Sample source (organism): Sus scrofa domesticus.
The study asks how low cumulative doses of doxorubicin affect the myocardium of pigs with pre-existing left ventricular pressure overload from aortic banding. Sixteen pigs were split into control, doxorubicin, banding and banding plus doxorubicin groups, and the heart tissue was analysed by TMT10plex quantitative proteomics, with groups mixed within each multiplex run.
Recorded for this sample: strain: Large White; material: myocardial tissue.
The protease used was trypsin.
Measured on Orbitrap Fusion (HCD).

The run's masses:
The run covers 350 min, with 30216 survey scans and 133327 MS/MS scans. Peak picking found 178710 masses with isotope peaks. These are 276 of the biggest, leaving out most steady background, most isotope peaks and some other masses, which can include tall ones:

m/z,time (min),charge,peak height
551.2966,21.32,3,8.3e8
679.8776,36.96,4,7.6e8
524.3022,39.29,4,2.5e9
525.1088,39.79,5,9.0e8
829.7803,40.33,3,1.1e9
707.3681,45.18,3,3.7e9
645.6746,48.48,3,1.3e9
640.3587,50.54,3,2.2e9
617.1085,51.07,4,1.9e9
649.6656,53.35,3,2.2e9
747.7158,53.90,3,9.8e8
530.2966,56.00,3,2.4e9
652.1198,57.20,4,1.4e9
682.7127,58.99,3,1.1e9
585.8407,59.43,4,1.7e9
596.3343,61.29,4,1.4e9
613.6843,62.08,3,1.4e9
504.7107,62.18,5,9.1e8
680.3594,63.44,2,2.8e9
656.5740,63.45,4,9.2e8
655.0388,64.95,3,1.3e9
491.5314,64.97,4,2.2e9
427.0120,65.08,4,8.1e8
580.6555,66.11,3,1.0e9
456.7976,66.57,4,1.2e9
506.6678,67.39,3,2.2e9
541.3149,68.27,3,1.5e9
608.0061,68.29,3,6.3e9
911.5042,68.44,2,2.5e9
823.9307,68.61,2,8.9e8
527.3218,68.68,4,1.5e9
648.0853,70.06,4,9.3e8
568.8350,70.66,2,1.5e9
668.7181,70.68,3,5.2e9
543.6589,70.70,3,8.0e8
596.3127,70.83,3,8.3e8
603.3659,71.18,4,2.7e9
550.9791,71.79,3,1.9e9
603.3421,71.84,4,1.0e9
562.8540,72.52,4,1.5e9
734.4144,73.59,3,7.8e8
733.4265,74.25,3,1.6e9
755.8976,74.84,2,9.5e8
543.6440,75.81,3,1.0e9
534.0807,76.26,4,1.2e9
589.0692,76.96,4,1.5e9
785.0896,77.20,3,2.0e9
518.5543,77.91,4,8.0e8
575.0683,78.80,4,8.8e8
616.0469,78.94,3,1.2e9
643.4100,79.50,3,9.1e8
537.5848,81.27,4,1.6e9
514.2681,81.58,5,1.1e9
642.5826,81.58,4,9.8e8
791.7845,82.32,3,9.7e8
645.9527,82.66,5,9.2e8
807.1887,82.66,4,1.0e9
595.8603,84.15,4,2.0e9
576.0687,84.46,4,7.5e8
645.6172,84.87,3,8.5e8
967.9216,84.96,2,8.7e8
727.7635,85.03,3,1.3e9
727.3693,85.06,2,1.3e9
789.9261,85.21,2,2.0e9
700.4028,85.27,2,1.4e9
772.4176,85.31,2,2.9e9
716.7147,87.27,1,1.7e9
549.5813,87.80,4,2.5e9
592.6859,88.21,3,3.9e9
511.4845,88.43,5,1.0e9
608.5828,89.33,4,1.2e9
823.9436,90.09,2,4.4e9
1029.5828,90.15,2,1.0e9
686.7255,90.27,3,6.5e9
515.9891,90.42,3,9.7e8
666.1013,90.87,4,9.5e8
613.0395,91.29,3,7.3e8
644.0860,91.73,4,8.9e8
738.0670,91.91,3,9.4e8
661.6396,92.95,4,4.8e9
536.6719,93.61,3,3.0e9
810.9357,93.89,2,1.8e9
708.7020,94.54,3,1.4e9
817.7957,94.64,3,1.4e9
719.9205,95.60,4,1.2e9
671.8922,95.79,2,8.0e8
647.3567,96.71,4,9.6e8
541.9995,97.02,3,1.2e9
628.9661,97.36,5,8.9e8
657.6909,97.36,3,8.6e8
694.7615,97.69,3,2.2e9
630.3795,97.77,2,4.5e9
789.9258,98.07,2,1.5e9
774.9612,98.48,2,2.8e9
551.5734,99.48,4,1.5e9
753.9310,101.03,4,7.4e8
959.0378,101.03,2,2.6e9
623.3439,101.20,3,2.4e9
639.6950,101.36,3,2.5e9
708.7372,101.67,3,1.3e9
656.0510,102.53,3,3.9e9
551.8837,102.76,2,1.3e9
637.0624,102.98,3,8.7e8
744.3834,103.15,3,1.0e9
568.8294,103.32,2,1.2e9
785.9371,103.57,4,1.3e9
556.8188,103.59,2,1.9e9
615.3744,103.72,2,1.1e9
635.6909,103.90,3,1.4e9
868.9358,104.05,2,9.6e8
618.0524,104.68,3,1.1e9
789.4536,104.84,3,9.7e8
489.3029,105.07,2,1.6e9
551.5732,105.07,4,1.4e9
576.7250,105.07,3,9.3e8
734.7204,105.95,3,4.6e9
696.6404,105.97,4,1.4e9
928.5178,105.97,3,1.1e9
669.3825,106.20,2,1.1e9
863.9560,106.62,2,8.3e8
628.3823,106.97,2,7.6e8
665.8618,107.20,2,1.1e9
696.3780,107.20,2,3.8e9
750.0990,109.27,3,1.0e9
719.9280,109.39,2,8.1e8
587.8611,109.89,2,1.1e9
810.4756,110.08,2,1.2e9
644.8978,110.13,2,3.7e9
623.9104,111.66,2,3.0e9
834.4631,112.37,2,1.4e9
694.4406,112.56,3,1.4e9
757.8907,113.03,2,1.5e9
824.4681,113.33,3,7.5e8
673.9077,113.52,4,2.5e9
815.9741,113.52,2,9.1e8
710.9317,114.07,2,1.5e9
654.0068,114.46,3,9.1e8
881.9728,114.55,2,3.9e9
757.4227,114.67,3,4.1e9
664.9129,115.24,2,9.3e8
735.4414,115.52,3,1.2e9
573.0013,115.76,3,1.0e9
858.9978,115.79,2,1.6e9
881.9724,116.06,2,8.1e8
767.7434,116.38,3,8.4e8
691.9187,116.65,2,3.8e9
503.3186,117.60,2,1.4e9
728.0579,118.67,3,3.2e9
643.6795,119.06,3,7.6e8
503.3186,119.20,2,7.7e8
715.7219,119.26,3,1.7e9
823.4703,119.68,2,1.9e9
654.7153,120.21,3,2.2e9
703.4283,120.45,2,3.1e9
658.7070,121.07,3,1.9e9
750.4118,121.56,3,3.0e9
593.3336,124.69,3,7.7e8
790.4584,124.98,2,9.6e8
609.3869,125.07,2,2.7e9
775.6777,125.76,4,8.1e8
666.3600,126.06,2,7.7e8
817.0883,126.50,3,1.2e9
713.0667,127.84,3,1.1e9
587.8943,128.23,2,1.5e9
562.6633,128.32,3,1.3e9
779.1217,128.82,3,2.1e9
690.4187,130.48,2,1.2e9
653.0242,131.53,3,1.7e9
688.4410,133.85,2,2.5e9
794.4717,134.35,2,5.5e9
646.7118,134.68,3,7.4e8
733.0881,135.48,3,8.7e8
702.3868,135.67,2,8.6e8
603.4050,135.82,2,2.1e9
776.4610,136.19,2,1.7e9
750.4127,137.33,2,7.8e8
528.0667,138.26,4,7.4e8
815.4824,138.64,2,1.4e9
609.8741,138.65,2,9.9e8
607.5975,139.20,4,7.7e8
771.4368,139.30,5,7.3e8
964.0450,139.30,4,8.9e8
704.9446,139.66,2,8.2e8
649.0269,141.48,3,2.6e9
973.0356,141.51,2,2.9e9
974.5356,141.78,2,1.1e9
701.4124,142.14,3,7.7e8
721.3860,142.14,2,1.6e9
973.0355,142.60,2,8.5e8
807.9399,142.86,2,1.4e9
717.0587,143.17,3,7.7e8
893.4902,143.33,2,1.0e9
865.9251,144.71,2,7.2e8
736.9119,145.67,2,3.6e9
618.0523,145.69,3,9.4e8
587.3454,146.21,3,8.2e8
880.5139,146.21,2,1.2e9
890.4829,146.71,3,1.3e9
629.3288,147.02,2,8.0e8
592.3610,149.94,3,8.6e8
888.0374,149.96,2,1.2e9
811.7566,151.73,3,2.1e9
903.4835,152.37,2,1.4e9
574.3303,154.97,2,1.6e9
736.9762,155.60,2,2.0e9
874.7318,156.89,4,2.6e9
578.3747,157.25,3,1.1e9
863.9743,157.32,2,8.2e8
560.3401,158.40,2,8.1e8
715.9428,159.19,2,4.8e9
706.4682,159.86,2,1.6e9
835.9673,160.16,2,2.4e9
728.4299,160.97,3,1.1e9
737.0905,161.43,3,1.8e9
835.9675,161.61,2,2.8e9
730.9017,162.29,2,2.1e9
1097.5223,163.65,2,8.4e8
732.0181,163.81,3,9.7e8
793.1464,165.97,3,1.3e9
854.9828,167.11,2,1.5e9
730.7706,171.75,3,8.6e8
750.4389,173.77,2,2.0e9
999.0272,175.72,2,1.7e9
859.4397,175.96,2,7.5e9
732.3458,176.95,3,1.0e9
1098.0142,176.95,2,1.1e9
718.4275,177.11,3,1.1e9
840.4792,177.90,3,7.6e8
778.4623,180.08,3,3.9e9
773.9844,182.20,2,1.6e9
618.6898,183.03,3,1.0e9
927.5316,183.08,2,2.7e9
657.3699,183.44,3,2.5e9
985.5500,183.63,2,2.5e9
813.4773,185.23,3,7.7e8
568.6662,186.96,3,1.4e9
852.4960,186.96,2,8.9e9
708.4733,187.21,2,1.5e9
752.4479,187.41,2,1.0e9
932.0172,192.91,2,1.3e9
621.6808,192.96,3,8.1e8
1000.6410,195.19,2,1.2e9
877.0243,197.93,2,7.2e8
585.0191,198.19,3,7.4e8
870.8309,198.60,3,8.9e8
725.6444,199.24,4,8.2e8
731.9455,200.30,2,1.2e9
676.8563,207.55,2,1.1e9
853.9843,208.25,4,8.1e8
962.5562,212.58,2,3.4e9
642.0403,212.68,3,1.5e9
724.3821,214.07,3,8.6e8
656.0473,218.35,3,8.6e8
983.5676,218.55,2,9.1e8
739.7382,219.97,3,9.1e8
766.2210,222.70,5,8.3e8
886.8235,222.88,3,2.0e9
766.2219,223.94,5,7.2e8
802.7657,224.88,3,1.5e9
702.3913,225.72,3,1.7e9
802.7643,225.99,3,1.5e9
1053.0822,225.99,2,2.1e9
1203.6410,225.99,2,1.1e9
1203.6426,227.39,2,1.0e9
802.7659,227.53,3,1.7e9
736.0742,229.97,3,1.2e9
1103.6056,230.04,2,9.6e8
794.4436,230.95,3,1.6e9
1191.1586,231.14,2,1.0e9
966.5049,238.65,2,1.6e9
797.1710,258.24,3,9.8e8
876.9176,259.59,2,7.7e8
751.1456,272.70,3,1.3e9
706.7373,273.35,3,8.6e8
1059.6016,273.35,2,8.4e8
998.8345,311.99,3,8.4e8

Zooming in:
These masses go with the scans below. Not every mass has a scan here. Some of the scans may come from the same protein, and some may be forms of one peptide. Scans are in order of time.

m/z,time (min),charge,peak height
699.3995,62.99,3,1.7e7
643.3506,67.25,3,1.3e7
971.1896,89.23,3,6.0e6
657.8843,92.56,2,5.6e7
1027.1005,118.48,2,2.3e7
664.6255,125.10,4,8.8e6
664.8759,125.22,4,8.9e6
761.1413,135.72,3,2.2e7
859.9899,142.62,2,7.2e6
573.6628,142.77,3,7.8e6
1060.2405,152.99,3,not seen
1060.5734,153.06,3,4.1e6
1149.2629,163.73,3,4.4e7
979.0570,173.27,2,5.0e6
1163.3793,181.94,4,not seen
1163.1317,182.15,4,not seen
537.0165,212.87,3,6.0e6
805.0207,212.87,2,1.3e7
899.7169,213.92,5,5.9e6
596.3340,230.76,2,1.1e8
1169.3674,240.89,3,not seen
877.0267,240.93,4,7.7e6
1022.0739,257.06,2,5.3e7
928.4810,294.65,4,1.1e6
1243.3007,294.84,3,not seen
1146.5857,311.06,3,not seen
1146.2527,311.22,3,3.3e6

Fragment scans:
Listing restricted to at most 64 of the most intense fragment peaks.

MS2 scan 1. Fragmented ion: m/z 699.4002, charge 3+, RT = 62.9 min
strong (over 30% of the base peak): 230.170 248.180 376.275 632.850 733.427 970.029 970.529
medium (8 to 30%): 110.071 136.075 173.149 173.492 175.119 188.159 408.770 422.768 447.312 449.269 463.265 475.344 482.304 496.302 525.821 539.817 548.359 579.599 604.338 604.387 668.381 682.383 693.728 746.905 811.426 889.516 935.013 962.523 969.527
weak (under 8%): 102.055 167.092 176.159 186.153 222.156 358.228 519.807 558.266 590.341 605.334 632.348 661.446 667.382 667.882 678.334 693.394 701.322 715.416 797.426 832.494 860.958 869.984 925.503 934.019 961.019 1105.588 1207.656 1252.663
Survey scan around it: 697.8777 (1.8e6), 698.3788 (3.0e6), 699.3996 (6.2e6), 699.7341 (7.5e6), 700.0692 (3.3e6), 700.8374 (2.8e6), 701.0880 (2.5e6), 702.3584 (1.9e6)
Likeliest peptide: (tmt)-QK(tmt)EFSEGVEEVK(tmt)
ID confidence: 99%
Protein: Microtubule-associated protein (MAP4, A0A8D1R5F3)
Ions assigned: 102.055 is immonium E, 230.170 is whole tag, 358.228 is b1, 376.275 is y1, 422.768 is b3^2+, 475.344 is y2, 496.302 is b4^2+, 539.817 is b5^2+, 604.338 is b6^2+, 604.387 is y3, 632.850 is b7^2+, 682.383 is b8^2+, 693.394 is p-H2O^3+, 693.728 is p-NH3^3+, 715.416 is y4-H2O, 733.427 is y4, 746.905 is b9^2+, 811.426 is b10^2+, 832.494 is y5, 860.958 is b11^2+, 869.984 is y11^2+, 889.516 is y6, 1105.588 is y8, 1252.663 is y9

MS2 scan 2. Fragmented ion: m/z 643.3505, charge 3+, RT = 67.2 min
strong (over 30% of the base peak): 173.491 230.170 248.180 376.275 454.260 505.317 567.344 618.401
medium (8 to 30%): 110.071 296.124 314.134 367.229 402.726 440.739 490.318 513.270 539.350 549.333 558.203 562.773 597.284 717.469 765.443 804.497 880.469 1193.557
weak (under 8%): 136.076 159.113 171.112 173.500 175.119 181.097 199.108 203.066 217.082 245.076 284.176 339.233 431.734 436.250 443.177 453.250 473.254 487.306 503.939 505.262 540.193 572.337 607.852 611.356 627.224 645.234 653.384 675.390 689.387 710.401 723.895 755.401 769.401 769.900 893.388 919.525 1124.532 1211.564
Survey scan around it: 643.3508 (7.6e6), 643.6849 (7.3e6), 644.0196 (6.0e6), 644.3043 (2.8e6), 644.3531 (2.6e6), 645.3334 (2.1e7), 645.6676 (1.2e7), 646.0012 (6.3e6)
Likeliest peptide: (tmt)-HSLPTDEDSVLEK(tmt)
ID confidence: 99%
Protein: Microtubule-associated protein (MAP4, A0A8D1R5F3)
Ions assigned: 110.071 is immonium H, 171.112 is internal PT-CO, 181.097 is internal PT-H2O, 199.108 is internal PT, 203.066 is internal DS, 217.082 is internal TD, 230.170 is whole tag, 245.076 is internal DE, 284.176 is b3^2+, 296.124 is internal PTD-H2O, 314.134 is internal PTD, 339.233 is a1, 367.229 is b1, 376.275 is y1, 431.734 is b6-H2O^2+, 436.250 is b2-H2O, 440.739 is b6^2+, 443.177 is internal PTDE, 454.260 is b2, 487.306 is y2-H2O, 505.262 is b7^2+, 505.317 is y2, 539.350 is a3, 549.333 is b3-H2O, 558.203 is internal PTDED, 562.773 is b8^2+, 567.344 is b3, 597.284 is b9-H2O^2+, 618.401 is y3, 645.234 is internal PTDEDS, 717.469 is y4, 765.443 is b5, 804.497 is y5, 880.469 is b6, 919.525 is y6, 1124.532 is b8, 1193.557 is b9-H2O, 1211.564 is b9

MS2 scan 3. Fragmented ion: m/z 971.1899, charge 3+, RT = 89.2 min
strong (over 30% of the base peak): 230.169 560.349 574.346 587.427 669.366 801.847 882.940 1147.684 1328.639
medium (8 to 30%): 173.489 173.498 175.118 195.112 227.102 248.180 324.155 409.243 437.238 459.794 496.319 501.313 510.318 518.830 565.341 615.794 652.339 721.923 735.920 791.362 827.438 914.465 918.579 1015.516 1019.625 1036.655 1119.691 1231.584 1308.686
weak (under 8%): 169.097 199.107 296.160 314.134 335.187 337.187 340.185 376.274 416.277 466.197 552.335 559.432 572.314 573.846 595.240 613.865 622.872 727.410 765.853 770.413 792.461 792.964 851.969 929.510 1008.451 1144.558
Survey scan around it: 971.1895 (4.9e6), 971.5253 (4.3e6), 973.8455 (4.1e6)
Likeliest peptide: (tmt)-K(tmt)PFSTQPPELPSETSGTPPTQAR
ID confidence: 99%
Protein: Microtubule-associated protein (MAP4, A0A8D1R5F3)
Ions assigned: 175.118 is y1, 195.112 is internal PP, 199.107 is internal TP, 227.102 is internal PE, 230.169 is whole tag, 296.160 is internal TPP, 314.134 is internal PSE, 324.155 is internal PPE, 335.187 is y6^2+, 340.185 is internal PEL, 416.277 is b3^2+, 437.238 is internal PPEL, 459.794 is b4^2+, 501.313 is b5-H2O^2+, 510.318 is b5^2+, 559.432 is a1, 565.341 is b6-H2O^2+, 572.314 is y5, 574.346 is b6^2+, 587.427 is b1, 613.865 is b7-H2O^2+, 622.872 is b7^2+, 652.339 is y6-NH3, 669.366 is y6, 727.410 is b9-NH3^2+, 735.920 is b9^2+, 770.413 is y7, 792.461 is b10^2+, 792.964 is b10^2+ isotope, 827.438 is y8, 882.940 is y17^2+, 914.465 is y9, 918.579 is b4, 1015.516 is y10, 1019.625 is b5, 1119.691 is a6, 1144.558 is y11, 1147.684 is b6, 1231.584 is y12, 1328.639 is y13

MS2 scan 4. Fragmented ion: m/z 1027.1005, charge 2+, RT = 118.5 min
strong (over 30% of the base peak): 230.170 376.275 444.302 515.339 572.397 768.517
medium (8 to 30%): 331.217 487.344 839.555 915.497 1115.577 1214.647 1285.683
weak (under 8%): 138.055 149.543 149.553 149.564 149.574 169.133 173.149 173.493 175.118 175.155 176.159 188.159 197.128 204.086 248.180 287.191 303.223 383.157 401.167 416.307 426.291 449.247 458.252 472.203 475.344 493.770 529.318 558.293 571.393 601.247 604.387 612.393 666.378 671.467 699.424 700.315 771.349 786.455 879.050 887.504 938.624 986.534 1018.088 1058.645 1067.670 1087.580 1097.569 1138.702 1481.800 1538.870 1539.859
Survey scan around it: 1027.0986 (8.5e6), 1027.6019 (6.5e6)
Likeliest peptide: (tmt)-TLAPSSEAEVAPVPVK(tmt)
ID confidence: 99%
Protein: Microtubule-associated protein (MAP4, A0A8D1R5F3)
Ions assigned: 169.133 is internal PV-CO, 197.128 is internal PV, 230.170 is whole tag, 303.223 is a1, 331.217 is b1, 376.275 is y1, 401.167 is internal PSSE, 416.307 is a2, 426.291 is b2-H2O, 444.302 is b2, 472.203 is internal PSSEA, 475.344 is y2, 487.344 is a3, 515.339 is b3, 572.397 is y3, 601.247 is internal PSSEAE, 612.393 is b4, 671.467 is y4, 699.424 is b5, 768.517 is y5, 786.455 is b6, 839.555 is y6, 887.504 is a7, 915.497 is b7, 938.624 is y7, 986.534 is b8, 1018.088 is p-H2O^2+, 1067.670 is y8, 1087.580 is a9, 1097.569 is b9-H2O, 1115.577 is b9, 1138.702 is y9, 1214.647 is b10, 1285.683 is b11, 1481.800 is b13, 1538.870 is y13

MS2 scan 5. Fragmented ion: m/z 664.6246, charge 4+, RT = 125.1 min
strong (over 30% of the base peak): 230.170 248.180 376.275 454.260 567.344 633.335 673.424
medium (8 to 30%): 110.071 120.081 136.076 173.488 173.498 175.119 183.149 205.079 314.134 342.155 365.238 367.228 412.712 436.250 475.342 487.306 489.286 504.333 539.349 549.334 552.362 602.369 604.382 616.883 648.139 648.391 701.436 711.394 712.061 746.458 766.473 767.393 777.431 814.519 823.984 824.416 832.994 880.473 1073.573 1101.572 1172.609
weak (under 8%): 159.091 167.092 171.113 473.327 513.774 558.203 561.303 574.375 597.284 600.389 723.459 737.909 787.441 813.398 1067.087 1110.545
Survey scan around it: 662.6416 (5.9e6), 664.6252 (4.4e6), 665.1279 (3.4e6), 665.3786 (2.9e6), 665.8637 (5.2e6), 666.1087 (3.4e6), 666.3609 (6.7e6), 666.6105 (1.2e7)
Relative to scan 2, this peptide measures about 727.44 Da heavier. Recurring here: that scan's b1, b2, b3, b6 and y1.
Likeliest peptide: (tmt)-HSLPTDEDSVLEK(tmt)LEQK(tmt)
ID confidence: 99%
Protein: Microtubule-associated protein (MAP4, A0A8D1R5F3)
Ions assigned: 110.071 is immonium H, 230.170 is whole tag, 314.134 is internal PTD, 367.228 is b1, 376.275 is y1, 436.250 is b2-H2O, 454.260 is b2, 487.306 is y2-NH3, 504.333 is y2, 539.349 is a3, 549.334 is b3-H2O, 552.362 is y5^2+, 558.203 is internal PTDED, 567.344 is b3, 597.284 is b9-H2O^2+, 600.389 is internal LEK(tmt), 616.883 is y6^2+, 673.424 is y7^2+, 746.458 is y4, 766.473 is y9^2+, 823.984 is y10^2+, 880.473 is b6

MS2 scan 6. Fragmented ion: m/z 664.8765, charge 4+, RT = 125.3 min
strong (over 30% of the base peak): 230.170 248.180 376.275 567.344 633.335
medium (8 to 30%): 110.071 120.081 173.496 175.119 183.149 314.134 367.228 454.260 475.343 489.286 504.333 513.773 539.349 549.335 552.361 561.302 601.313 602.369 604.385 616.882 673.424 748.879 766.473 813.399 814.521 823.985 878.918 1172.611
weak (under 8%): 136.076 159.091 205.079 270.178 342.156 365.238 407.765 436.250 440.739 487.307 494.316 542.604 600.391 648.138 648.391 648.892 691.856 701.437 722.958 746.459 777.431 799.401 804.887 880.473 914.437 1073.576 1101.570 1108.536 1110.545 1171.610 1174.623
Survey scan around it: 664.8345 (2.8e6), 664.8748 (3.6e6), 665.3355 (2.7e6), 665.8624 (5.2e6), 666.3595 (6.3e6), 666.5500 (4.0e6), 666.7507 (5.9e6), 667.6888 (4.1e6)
Likeliest peptide: (tmt)-HSLPTDEDSVLEK(tmt)LEQK(tmt) isolated at M+1
ID confidence: 99%
Protein: Microtubule-associated protein (MAP4, A0A8D1R5F3)
Ions assigned: 110.071 is immonium H, 230.170 is whole tag, 314.134 is internal PTD, 367.228 is b1, 376.275 is y1, 436.250 is b2-H2O, 440.739 is b6^2+, 454.260 is b2, 487.307 is y2-NH3, 504.333 is y2, 539.349 is a3, 549.335 is b3-H2O, 552.361 is y5^2+, 567.344 is b3, 600.391 is internal LEK(tmt), 616.882 is y6^2+, 673.424 is y7^2+, 722.958 is y8^2+, 746.459 is y4, 766.473 is y9^2+, 823.985 is y10^2+, 880.473 is b6

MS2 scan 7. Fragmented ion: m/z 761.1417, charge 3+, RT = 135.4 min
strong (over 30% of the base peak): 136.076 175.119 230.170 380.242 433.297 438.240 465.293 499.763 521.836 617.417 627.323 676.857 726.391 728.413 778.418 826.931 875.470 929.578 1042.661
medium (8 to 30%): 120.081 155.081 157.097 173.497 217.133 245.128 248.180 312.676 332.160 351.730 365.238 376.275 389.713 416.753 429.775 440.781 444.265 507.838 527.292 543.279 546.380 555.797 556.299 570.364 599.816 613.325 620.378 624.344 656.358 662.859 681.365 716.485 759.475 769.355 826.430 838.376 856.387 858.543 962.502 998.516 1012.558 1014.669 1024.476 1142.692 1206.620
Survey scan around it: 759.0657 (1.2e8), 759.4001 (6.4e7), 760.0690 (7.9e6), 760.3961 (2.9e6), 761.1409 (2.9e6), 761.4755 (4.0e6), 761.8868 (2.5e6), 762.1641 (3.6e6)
Likeliest peptide: (tmt)-GK(tmt)DVALPPETVVALGK(tmt)
ID confidence: 99%
Protein: Microtubule-associated protein (MAP4, A0A8D1R5F3)
Ions assigned: 230.170 is whole tag, 376.275 is y1, 380.242 is b3^2+, 429.775 is b4^2+, 433.297 is y2, 465.293 is b5^2+, 521.836 is b6^2+, 546.380 is y3, 570.364 is b7^2+, 617.417 is y4, 620.378 is y10^2+, 716.485 is y5, 759.475 is b3, 858.543 is b4, 929.578 is b5, 1014.669 is a6, 1042.661 is b6, 1142.692 is y9

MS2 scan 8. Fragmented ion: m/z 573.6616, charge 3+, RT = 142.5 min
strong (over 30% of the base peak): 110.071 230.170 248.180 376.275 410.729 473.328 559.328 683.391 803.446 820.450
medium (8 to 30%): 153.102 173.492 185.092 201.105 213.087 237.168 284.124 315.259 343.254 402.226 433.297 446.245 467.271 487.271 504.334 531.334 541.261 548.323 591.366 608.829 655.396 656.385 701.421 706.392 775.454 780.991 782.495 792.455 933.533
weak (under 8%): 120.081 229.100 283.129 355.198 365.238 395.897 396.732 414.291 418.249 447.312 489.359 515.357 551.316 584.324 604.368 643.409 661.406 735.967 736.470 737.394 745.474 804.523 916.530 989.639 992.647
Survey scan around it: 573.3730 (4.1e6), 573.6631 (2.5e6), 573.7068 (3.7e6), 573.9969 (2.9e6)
Likeliest peptide: (tmt)-SELPFLPDSQK(tmt)
ID confidence: 99%
Protein: Microtubule-associated protein (MAP4, A0A8D1R5F3)
Ions assigned: 120.081 is immonium F, 230.170 is whole tag, 376.275 is y1, 402.226 is y5^2+, 418.249 is a2, 446.245 is b2, 504.334 is y2, 531.334 is a3, 559.328 is b3, 591.366 is y3, 656.385 is b4, 706.392 is y4, 775.454 is a5, 803.446 is b5, 916.530 is b6
Probably co-isolated: (tmt)-AGEPVHIPADVTGLPMPK(tmt), 4+, precursor 572.58. Ions: 473.328 is y2, 487.271 is b3, 584.324 is b4, 604.368 is y3, 683.391 is b5, 701.421 is y4, 820.450 is b6, 933.533 is b7

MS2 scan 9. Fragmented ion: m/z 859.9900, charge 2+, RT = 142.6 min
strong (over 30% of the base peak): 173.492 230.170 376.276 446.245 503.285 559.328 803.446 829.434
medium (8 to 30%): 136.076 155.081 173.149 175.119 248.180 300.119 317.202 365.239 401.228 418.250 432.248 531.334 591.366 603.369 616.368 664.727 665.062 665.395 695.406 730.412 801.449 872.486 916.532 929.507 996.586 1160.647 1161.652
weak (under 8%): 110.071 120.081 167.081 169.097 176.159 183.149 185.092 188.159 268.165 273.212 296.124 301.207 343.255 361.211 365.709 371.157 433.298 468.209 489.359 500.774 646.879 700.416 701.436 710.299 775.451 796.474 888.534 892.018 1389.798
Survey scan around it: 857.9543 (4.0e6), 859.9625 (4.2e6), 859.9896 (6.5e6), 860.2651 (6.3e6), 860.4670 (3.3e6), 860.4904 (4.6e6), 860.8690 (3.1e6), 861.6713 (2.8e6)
Same neutral mass as scan 8, in a different charge state and at about the same time. Shared peaks include that scan's b2, b3, b5, b6, y1 and y3.
Likeliest peptide: (tmt)-SELPFLPDSQK(tmt)
ID confidence: 99%
Protein: Microtubule-associated protein (MAP4, A0A8D1R5F3)
Ions assigned: 120.081 is immonium F, 230.170 is whole tag, 300.119 is internal PDS, 317.202 is b1, 376.276 is y1, 418.250 is a2, 446.245 is b2, 531.334 is a3, 559.328 is b3, 591.366 is y3, 775.451 is a5, 803.446 is b5, 888.534 is a6, 916.532 is b6, 1160.647 is y8, 1161.652 is y8 isotope

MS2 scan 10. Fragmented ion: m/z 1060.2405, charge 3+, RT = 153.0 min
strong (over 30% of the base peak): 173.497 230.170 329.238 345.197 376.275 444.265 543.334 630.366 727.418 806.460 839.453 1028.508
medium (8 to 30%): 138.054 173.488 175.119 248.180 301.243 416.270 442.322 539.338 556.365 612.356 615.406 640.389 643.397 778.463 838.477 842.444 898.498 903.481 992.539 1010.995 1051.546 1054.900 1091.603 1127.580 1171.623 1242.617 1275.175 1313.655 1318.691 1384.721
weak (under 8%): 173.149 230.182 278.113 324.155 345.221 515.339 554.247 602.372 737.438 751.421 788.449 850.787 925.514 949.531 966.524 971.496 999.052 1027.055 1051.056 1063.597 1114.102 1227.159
Likeliest peptide: (tmt)-DVVSPPETEVTPVK(tmt)DMASPPGIEVAR
ID confidence: 90%
Protein: Microtubule-associated protein (MAP4, A0A8D1R5F3)
Ions assigned: 175.119 is y1, 230.170 is whole tag, 324.155 is internal PPE, 345.197 is b1, 345.221 is y3, 416.270 is a2, 444.265 is b2, 515.339 is a3, 543.334 is b3, 554.247 is internal PPETE, 602.372 is a4, 612.356 is b4-H2O, 630.366 is b4, 727.418 is b5, 806.460 is b6-H2O, 838.477 is y8, 898.498 is y15^2+, 925.514 is y9, 1127.580 is y11, 1242.617 is y12, 1275.175 is y22^2+, 1318.691 is y23^2+
Probably co-isolated: (tmt)-VLNSYWVGEDSTYK(tmt), 2+, precursor 1060.06. Ions: 376.275 is y1, 442.322 is b2, 539.338 is y2, 556.365 is b3, 640.389 is y3, 643.397 is b4, 842.444 is y5, 992.539 is b6, 1028.508 is y7, 1091.603 is b7, 1313.655 is y9

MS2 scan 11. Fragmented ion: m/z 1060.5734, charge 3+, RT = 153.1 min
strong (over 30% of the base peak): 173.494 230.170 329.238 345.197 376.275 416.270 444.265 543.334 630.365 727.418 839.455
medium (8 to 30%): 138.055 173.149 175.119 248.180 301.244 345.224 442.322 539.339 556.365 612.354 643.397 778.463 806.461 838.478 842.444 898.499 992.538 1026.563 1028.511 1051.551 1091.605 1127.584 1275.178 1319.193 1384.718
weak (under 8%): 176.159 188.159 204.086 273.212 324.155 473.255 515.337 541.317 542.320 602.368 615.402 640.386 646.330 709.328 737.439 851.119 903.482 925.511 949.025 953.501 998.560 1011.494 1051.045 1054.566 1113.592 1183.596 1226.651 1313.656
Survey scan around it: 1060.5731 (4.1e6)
Likeliest peptide: (tmt)-DVVSPPETEVTPVK(tmt)DMASPPGIEVAR isolated at M+1
ID confidence: 99%
Protein: Microtubule-associated protein (MAP4, A0A8D1R5F3)
Ions assigned: 175.119 is y1, 230.170 is whole tag, 324.155 is internal PPE, 345.197 is b1, 345.224 is y3, 416.270 is a2, 444.265 is b2, 515.337 is a3, 543.334 is b3, 602.368 is a4, 612.354 is b4-H2O, 630.365 is b4, 727.418 is b5, 806.461 is b6-H2O, 838.478 is y8, 898.499 is y15^2+, 925.511 is y9, 949.025 is y16^2+, 998.560 is y17^2+, 1026.563 is b15^2+, 1054.566 is b8, 1127.584 is y11, 1183.596 is b9, 1226.651 is y21^2+, 1275.178 is y22^2+

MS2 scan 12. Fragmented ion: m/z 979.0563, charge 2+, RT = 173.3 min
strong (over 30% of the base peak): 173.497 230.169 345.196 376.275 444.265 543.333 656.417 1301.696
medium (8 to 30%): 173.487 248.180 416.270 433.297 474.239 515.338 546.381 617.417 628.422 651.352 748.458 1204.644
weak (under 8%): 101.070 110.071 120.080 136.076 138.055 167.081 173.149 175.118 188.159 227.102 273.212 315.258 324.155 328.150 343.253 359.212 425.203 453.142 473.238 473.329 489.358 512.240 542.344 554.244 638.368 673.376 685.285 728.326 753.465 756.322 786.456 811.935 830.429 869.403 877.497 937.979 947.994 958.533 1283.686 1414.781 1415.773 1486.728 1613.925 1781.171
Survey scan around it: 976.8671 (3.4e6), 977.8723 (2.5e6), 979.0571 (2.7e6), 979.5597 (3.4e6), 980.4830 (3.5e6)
Likeliest peptide: (tmt)-DVVLPPETEMALGK(tmt)
ID confidence: 99%
Protein: Microtubule-associated protein (MAP4, A0A8D1R5F3)
Ions assigned: 227.102 is internal PE, 230.169 is whole tag, 324.155 is internal PPE, 328.150 is internal PET, 345.196 is b1, 376.275 is y1, 416.270 is a2, 425.203 is internal PPET, 433.297 is y2, 444.265 is b2, 515.338 is a3, 543.333 is b3, 546.381 is y3, 554.244 is internal PPETE, 617.417 is y4, 628.422 is a4, 651.352 is y10^2+, 656.417 is b4, 685.285 is internal PPETEM, 748.458 is y5, 753.465 is b5, 877.497 is y6, 1204.644 is y9, 1283.686 is y10-H2O, 1301.696 is y10, 1414.781 is y11, 1415.773 is y11 isotope

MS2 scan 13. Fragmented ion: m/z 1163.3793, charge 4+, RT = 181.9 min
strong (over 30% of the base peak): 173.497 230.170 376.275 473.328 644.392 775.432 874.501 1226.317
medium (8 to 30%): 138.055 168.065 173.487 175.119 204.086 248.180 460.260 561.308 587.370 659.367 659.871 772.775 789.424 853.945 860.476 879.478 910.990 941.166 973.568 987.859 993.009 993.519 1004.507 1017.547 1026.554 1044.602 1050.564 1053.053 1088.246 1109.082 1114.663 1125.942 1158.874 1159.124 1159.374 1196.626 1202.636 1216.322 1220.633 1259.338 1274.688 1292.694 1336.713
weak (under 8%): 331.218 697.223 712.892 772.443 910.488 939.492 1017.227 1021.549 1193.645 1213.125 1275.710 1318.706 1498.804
Likeliest peptide: (tmt)-TETVTAGDK(tmt)SEELGLDSSK(tmt)PSGTVADLTEAVVMGNPK(tmt)
ID confidence: 90%
Other contenders: (tmt)-TETVTAGDK(tmt)SEELGLDSSK(tmt)PSGTVANLTEAVVMGNPK(tmt) isolated at M+1, 5%
More than one sequence is compatible with the scan.
Protein: Microtubule-associated protein (MAP4, A0A8D1R5F3) (or a close relative)
Ions assigned for the leading candidate: 230.170 is whole tag, 331.218 is b1, 376.275 is y1, 460.260 is b2, 473.328 is y2, 561.308 is b3, 587.370 is y3, 644.392 is y4, 775.432 is y5, 789.424 is b11^2+, 853.945 is b12^2+, 874.501 is y6, 879.478 is b19^3+, 910.488 is b13^2+, 910.990 is b13^2+ isotope, 973.568 is y7, 1004.507 is b8, 1026.554 is b24^3+, 1044.602 is y8, 1053.053 is b16^2+, 1158.874 is p-H2O^4+, 1159.124 is p-NH3^4+, 1159.374 is p-NH3^4+ isotope, 1216.322 is y29^3+, 1274.688 is y10, 1292.694 is b32^3+, 1318.706 is b19^2+

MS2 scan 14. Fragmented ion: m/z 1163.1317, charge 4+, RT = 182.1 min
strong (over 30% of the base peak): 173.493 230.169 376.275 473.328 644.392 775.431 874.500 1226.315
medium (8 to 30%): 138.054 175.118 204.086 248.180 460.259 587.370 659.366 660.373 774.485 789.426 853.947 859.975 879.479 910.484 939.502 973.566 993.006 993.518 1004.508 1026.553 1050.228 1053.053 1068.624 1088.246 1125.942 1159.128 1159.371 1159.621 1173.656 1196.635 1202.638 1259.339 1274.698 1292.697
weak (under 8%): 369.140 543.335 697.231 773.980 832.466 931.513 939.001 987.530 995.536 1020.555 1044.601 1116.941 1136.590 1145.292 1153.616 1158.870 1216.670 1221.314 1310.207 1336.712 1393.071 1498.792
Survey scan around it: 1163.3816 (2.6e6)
Likeliest peptide: (tmt)-TETVTAGDK(tmt)SEELGLDSSK(tmt)PSGTVANLTEAVVMGNPK(tmt)
ID confidence: 99%
Protein: Microtubule-associated protein (MAP4, A0A8D1R5F3)
Ions assigned: 230.169 is whole tag, 376.275 is y1, 460.259 is b2, 473.328 is y2, 587.370 is y3, 644.392 is y4, 660.373 is b4, 775.431 is y5, 789.426 is b11^2+, 832.466 is b6, 853.947 is b12^2+, 874.500 is y6, 879.479 is b19^3+, 910.484 is b13^2+, 939.001 is b14^2+, 939.502 is b14^2+ isotope, 973.566 is y7, 993.518 is b23^3+, 995.536 is b15^2+, 1004.508 is b8, 1026.553 is b24^3+, 1044.601 is y8, 1050.228 is b25^3+, 1053.053 is b16^2+, 1088.246 is b26^3+, 1125.942 is b27^3+, 1158.870 is p-NH3^4+, 1159.128 is p-NH3^4+ isotope, 1159.371 is p-NH3^4+ 2nd isotope, 1159.621 is b28^3+, 1173.656 is y9, 1202.638 is b29^3+, 1226.315 is b30^3+, 1259.339 is b31^3+, 1274.698 is y10, 1310.207 is b19-NH3^2+, 1393.071 is b35^3+

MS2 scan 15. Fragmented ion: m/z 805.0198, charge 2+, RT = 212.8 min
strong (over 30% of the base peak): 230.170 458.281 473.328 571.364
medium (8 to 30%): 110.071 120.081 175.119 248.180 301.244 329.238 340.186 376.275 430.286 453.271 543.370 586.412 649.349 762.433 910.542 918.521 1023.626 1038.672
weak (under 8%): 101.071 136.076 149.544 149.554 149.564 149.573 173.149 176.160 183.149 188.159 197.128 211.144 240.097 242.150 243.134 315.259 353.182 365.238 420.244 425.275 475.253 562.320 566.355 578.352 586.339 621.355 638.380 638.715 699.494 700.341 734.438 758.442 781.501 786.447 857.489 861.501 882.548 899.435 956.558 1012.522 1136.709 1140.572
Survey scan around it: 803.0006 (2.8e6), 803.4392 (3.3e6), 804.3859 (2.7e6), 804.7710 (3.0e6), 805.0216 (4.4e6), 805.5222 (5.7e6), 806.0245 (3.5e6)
Likeliest peptide: (tmt)-VEIPLEIIPK(tmt)
ID confidence: 99%
Protein: Microtubule-associated protein (MAP4, A0A8D1R5F3)
Ions assigned: 183.149 is internal IP-CO, 211.144 is internal IP, 230.170 is whole tag, 243.134 is internal EI, 301.244 is a1, 329.238 is b1, 340.186 is internal EIP, 376.275 is y1, 430.286 is a2, 453.271 is internal EIPL, 458.281 is b2, 473.328 is y2, 543.370 is a3, 566.355 is internal PLEII, 571.364 is b3, 586.412 is y3, 699.494 is y4, 781.501 is b5, 882.548 is a6, 910.542 is b6, 1023.626 is b7, 1038.672 is y7, 1136.709 is b8

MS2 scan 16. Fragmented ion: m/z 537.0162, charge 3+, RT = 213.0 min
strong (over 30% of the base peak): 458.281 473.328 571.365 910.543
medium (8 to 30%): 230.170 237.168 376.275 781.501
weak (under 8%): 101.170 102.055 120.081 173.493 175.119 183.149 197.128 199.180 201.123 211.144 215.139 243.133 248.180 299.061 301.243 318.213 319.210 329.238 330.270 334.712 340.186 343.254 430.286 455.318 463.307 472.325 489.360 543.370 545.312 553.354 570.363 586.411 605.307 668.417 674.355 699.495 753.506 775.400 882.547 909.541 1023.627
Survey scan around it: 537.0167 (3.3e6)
The same neutral mass as scan 15, in a different charge state and at about the same time. Recurring here: scan 15's b3, b5, b6, b7, y1, y2, y3 and y4.
Likeliest peptide: (tmt)-VEIPLEIIPK(tmt)
ID confidence: 99%
Protein: Microtubule-associated protein (MAP4, A0A8D1R5F3)
Ions assigned: 102.055 is immonium E, 183.149 is internal IP-CO, 211.144 is internal IP, 215.139 is internal EI-CO, 230.170 is whole tag, 237.168 is y2^2+, 243.133 is internal EI, 301.243 is a1, 329.238 is b1, 340.186 is internal EIP, 376.275 is y1, 430.286 is a2, 455.318 is y2-H2O, 458.281 is b2, 473.328 is y2, 543.370 is a3, 553.354 is b3-H2O, 571.365 is b3, 586.411 is y3, 668.417 is b4, 699.495 is y4, 753.506 is a5, 781.501 is b5, 882.547 is a6, 910.543 is b6, 1023.627 is b7

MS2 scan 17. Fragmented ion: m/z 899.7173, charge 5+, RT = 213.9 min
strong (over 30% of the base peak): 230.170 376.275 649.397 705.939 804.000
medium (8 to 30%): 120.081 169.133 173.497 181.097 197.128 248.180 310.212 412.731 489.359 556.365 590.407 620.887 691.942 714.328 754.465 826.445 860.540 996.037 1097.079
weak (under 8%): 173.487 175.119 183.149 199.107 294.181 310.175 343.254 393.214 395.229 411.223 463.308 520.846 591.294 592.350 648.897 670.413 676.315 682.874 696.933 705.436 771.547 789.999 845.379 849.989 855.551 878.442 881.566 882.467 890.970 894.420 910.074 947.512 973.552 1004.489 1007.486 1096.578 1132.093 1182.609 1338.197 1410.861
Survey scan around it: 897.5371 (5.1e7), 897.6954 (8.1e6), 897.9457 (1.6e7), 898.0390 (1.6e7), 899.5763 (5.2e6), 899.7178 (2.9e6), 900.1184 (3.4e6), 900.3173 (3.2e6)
Likeliest peptide: (tmt)-IAK(tmt)PTAAEGLPVLVPTLTASNPLESSLK(tmt)EGNDESK(tmt) isolated at M+1
ID confidence: 99%
Protein: Microtubule-associated protein (MAP4, A0A8D1R5F3)
Ions assigned: 169.133 is internal PV-CO, 181.097 is internal PT-H2O, 197.128 is internal PV, 199.107 is internal PT, 230.170 is whole tag, 310.212 is internal LPV, 343.254 is b1, 376.275 is y1, 463.308 is y2, 520.846 is b6^2+, 556.365 is b7^2+, 592.350 is y3, 620.887 is b8^2+, 649.397 is b9^2+, 682.874 is y8^2+, 696.933 is b10-H2O^2+, 705.939 is b10^2+, 754.465 is b11^2+, 771.547 is b3, 804.000 is b12^2+, 826.445 is y11^2+, 860.540 is b13^2+, 878.442 is y6, 890.970 is y12^2+, 910.074 is b14^2+, 947.512 is y13^2+, 996.037 is y14^2+, 1007.486 is y7, 1096.578 is y16^2+, 1097.079 is y16^2+ isotope, 1132.093 is y17^2+, 1182.609 is y18^2+, 1338.197 is y21^2+, 1410.861 is b10

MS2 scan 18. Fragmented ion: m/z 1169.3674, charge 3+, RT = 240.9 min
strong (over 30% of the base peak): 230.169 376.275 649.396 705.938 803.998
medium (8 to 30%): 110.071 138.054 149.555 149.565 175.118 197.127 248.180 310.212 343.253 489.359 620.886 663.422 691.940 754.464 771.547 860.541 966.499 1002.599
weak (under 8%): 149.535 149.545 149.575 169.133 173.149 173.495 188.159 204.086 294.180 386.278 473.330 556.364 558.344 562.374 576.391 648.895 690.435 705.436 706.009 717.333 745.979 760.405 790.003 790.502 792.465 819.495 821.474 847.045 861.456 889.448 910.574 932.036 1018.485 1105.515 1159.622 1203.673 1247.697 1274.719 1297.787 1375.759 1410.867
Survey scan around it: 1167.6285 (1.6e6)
Likeliest peptide: (tmt)-IAK(tmt)PTAAEGLPVLVPTLTASNPLESSLK(tmt) isolated at M+1
ID confidence: 99%
Protein: Microtubule-associated protein (MAP4, A0A8D1R5F3)
Ions assigned: 169.133 is internal PV-CO, 197.127 is internal PV, 230.169 is whole tag, 310.212 is internal LPV, 343.253 is b1, 376.275 is y1, 386.278 is b3^2+, 489.359 is y2, 556.364 is b7^2+, 576.391 is y3, 620.886 is b8^2+, 649.396 is b9^2+, 663.422 is y4, 705.938 is b10^2+, 754.464 is b11^2+, 771.547 is b3, 792.465 is y5, 803.998 is b12^2+, 860.541 is b13^2+, 1002.599 is y7, 1203.673 is y9, 1274.719 is y10, 1297.787 is b9, 1375.759 is y11, 1410.867 is b10

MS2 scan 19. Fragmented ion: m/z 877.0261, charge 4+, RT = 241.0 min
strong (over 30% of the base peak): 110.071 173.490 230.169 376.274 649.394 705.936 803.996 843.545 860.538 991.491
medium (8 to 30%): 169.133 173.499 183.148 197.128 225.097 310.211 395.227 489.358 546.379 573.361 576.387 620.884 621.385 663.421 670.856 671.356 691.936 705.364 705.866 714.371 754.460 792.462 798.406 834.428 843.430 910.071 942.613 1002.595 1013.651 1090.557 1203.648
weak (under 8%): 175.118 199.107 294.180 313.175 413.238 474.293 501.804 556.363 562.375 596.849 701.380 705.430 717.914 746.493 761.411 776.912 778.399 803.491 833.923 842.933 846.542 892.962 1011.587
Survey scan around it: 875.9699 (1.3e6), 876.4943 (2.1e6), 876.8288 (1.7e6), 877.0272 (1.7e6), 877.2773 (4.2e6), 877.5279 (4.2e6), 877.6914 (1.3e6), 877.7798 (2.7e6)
Likeliest peptide: (tmt)-IAK(tmt)PTAAEGLPVLVPTLTASNPLESSLK(tmt)
ID confidence: 99%
Protein: Microtubule-associated protein (MAP4, A0A8D1R5F3)
Ions assigned: 169.133 is internal PV-CO, 197.128 is internal PV, 199.107 is internal PT, 230.169 is whole tag, 310.211 is internal LPV, 376.274 is y1, 413.238 is internal PTLT, 489.358 is y2, 501.804 is y7^2+, 556.363 is b7^2+, 576.387 is y3, 620.884 is b8^2+, 621.385 is b8^2+ isotope, 649.394 is b9^2+, 663.421 is y4, 705.936 is b10^2+, 754.460 is b11^2+, 792.462 is y5, 803.996 is b12^2+, 860.538 is b13^2+, 910.071 is b14^2+, 1002.595 is y7
Probably co-isolated: (tmt)-MLVSSEDVLHSWAVPSLGLK(tmt), 3+, precursor 876.16. Ions: 474.293 is b2, 546.379 is y3, 573.361 is b3, 746.493 is y5, 843.545 is y6, 942.613 is y7, 991.491 is b7, 1013.651 is y8, 1090.557 is b8, 1203.648 is b9

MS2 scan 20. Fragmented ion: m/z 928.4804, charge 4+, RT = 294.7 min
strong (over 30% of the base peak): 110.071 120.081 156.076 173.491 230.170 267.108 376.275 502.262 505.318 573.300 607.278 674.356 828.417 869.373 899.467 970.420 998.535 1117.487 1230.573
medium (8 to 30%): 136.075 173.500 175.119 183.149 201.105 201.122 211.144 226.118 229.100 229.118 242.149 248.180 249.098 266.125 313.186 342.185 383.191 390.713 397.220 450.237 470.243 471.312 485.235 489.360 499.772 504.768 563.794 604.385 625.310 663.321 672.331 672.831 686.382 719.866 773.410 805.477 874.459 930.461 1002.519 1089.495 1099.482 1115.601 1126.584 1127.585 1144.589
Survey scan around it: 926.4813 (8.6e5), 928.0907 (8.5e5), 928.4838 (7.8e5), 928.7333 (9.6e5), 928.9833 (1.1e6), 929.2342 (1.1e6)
Likeliest peptide: (tmt)-EVTDPQVEDTLQALIPLGN(deam)GSGMIQTSIAPTER
ID confidence: 85%
Protein: Microtubule-associated protein (MAP4, A0A8D1R5F3)
Ions assigned: 175.119 is y1, 230.170 is whole tag, 313.186 is internal LQA, 383.191 is internal PLGN(deam), 485.235 is y4-NH3, 502.262 is y4, 573.300 is y5, 674.356 is b4, 686.382 is y6, 773.410 is y7, 874.459 is y8, 899.467 is b6, 998.535 is b7, 1002.519 is y9, 1115.601 is y10, 1127.585 is b8

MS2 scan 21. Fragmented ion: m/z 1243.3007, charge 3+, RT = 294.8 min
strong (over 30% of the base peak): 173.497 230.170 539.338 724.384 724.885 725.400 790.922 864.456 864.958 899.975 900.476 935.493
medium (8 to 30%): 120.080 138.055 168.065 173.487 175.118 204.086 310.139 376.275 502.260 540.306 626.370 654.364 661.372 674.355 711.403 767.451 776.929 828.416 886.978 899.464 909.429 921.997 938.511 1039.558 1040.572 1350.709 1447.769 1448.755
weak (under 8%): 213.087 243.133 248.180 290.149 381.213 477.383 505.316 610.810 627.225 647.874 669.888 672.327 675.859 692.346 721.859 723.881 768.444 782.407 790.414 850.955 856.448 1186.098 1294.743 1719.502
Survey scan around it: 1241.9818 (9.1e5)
Likeliest peptide: (tmt)-EVTDPQVEDTLQALIPLGN(deam)GSGM(ox)IQTSIAPTER isolated at M+1
ID confidence: 50%
Protein: Microtubule-associated protein (MAP4, A0A8D1R5F3), if the peptide is right
Ions assigned: 175.118 is y1, 230.170 is whole tag, 502.260 is y4, 674.355 is b4, 856.448 is y8-H2O, 899.464 is b6

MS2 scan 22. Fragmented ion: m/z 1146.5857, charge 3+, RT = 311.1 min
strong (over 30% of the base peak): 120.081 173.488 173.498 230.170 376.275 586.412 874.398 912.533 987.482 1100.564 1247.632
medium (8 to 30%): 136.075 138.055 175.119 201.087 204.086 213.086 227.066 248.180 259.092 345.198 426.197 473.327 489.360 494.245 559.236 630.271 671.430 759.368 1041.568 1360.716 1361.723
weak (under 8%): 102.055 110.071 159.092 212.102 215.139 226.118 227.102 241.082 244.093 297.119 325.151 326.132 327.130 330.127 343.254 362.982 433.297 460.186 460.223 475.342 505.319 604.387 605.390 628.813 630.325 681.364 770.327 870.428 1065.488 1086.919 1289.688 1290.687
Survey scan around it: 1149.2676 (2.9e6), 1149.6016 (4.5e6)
Likeliest peptide: (tmt)-DDGLEDLLFLPSGTTDASAFTEPNDPLK(tmt) isolated at M+1
ID confidence: 99%
Protein: Microtubule-associated protein (MAP4, A0A8D1R5F3)
Ions assigned: 102.055 is immonium E, 120.081 is immonium F, 212.102 is internal PN, 213.086 is internal DP, 227.102 is internal EP, 230.170 is whole tag, 327.130 is internal PND, 345.198 is b1, 376.275 is y1, 460.223 is b2, 489.360 is y2, 559.236 is internal PSGTTD, 586.412 is y3, 630.325 is b4, 759.368 is b5, 874.398 is b6, 912.533 is y6, 987.482 is b7, 1041.568 is y7, 1100.564 is b8, 1247.632 is b9, 1289.688 is y9, 1290.687 is y9 isotope, 1360.716 is b10, 1361.723 is b10 isotope

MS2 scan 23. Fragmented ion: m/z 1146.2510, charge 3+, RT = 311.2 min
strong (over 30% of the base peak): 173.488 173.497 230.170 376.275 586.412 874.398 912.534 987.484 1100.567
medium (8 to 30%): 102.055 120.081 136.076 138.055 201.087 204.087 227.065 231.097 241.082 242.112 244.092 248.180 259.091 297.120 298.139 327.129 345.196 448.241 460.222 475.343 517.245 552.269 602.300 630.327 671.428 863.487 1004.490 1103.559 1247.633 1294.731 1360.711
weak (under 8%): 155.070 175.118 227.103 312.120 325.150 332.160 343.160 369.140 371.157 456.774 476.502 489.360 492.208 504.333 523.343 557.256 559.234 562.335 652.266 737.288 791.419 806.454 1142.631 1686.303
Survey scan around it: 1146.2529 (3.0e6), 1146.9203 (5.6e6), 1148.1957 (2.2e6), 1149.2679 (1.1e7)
Likeliest peptide: (tmt)-DDGLEDLLFLPSGTTDASAFTEPNDPLK(tmt)
ID confidence: 99%
Protein: Microtubule-associated protein (MAP4, A0A8D1R5F3)
Ions assigned: 102.055 is immonium E, 120.081 is immonium F, 227.103 is internal EP, 230.170 is whole tag, 231.097 is internal TE, 242.112 is internal PSG, 327.129 is internal PND, 343.160 is internal PSGT, 345.196 is b1, 376.275 is y1, 456.774 is y6^2+, 460.222 is b2, 489.360 is y2, 517.245 is b3, 559.234 is internal PSGTTD, 586.412 is y3, 630.327 is b4, 874.398 is b6, 912.534 is y6, 987.484 is b7, 1100.567 is b8, 1142.631 is y8, 1247.633 is b9, 1360.711 is b10

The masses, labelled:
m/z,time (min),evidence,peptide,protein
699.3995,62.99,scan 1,(tmt)-QK(tmt)EFSEGVEEVK(tmt),MAP4
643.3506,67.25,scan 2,(tmt)-HSLPTDEDSVLEK(tmt),MAP4
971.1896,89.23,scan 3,(tmt)-K(tmt)PFSTQPPELPSETSGTPPTQAR,MAP4
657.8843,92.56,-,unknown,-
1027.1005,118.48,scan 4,(tmt)-TLAPSSEAEVAPVPVK(tmt),MAP4
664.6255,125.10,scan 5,(tmt)-HSLPTDEDSVLEK(tmt)LEQK(tmt),MAP4
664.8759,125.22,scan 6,(tmt)-HSLPTDEDSVLEK(tmt)LEQK(tmt) isolated at M+1,MAP4
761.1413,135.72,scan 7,(tmt)-GK(tmt)DVALPPETVVALGK(tmt),MAP4
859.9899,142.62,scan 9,(tmt)-SELPFLPDSQK(tmt),MAP4
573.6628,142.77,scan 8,(tmt)-SELPFLPDSQK(tmt),MAP4
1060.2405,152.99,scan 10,(tmt)-DVVSPPETEVTPVK(tmt)DMASPPGIEVAR,MAP4
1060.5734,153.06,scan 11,(tmt)-DVVSPPETEVTPVK(tmt)DMASPPGIEVAR isolated at M+1,MAP4
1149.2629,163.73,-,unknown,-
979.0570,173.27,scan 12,(tmt)-DVVLPPETEMALGK(tmt),MAP4
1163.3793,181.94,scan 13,(tmt)-TETVTAGDK(tmt)SEELGLDSSK(tmt)PSGTVADLTEAVVMGNPK(tmt),MAP4 (or a close relative)
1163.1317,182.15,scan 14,(tmt)-TETVTAGDK(tmt)SEELGLDSSK(tmt)PSGTVANLTEAVVMGNPK(tmt),MAP4
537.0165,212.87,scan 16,(tmt)-VEIPLEIIPK(tmt),MAP4
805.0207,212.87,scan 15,(tmt)-VEIPLEIIPK(tmt),MAP4
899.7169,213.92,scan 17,(tmt)-IAK(tmt)PTAAEGLPVLVPTLTASNPLESSLK(tmt)EGNDESK(tmt) isolated at M+1,MAP4
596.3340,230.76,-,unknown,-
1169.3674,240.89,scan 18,(tmt)-IAK(tmt)PTAAEGLPVLVPTLTASNPLESSLK(tmt) isolated at M+1,MAP4
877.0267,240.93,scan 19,(tmt)-IAK(tmt)PTAAEGLPVLVPTLTASNPLESSLK(tmt),MAP4
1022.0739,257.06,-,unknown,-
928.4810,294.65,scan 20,(tmt)-EVTDPQVEDTLQALIPLGN(deam)GSGMIQTSIAPTER,MAP4
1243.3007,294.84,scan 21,(tmt)-EVTDPQVEDTLQALIPLGN(deam)GSGM(ox)IQTSIAPTER isolated at M+1 (uncertain),"MAP4, if the peptide is right"
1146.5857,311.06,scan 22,(tmt)-DDGLEDLLFLPSGTTDASAFTEPNDPLK(tmt) isolated at M+1,MAP4
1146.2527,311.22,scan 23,(tmt)-DDGLEDLLFLPSGTTDASAFTEPNDPLK(tmt),MAP4

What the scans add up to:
- Scans 1, 2, 3, 4, 5, 6, 7, 8, 9, 10, 11, 12, 13, 14, 15, 16, 17, 18, 19, 20, 22 and 23: 16 peptides of Microtubule-associated protein (MAP4, A0A8D1R5F3). These scans cover residues 158-185, 465-520, 553-568, 613-652, 908-917, 932-966, 975-986, 1054-1064 and 1079-1148 of its 2249 residues. 1 of the peptides could also come from a close relative. Scan 21 may belong here too.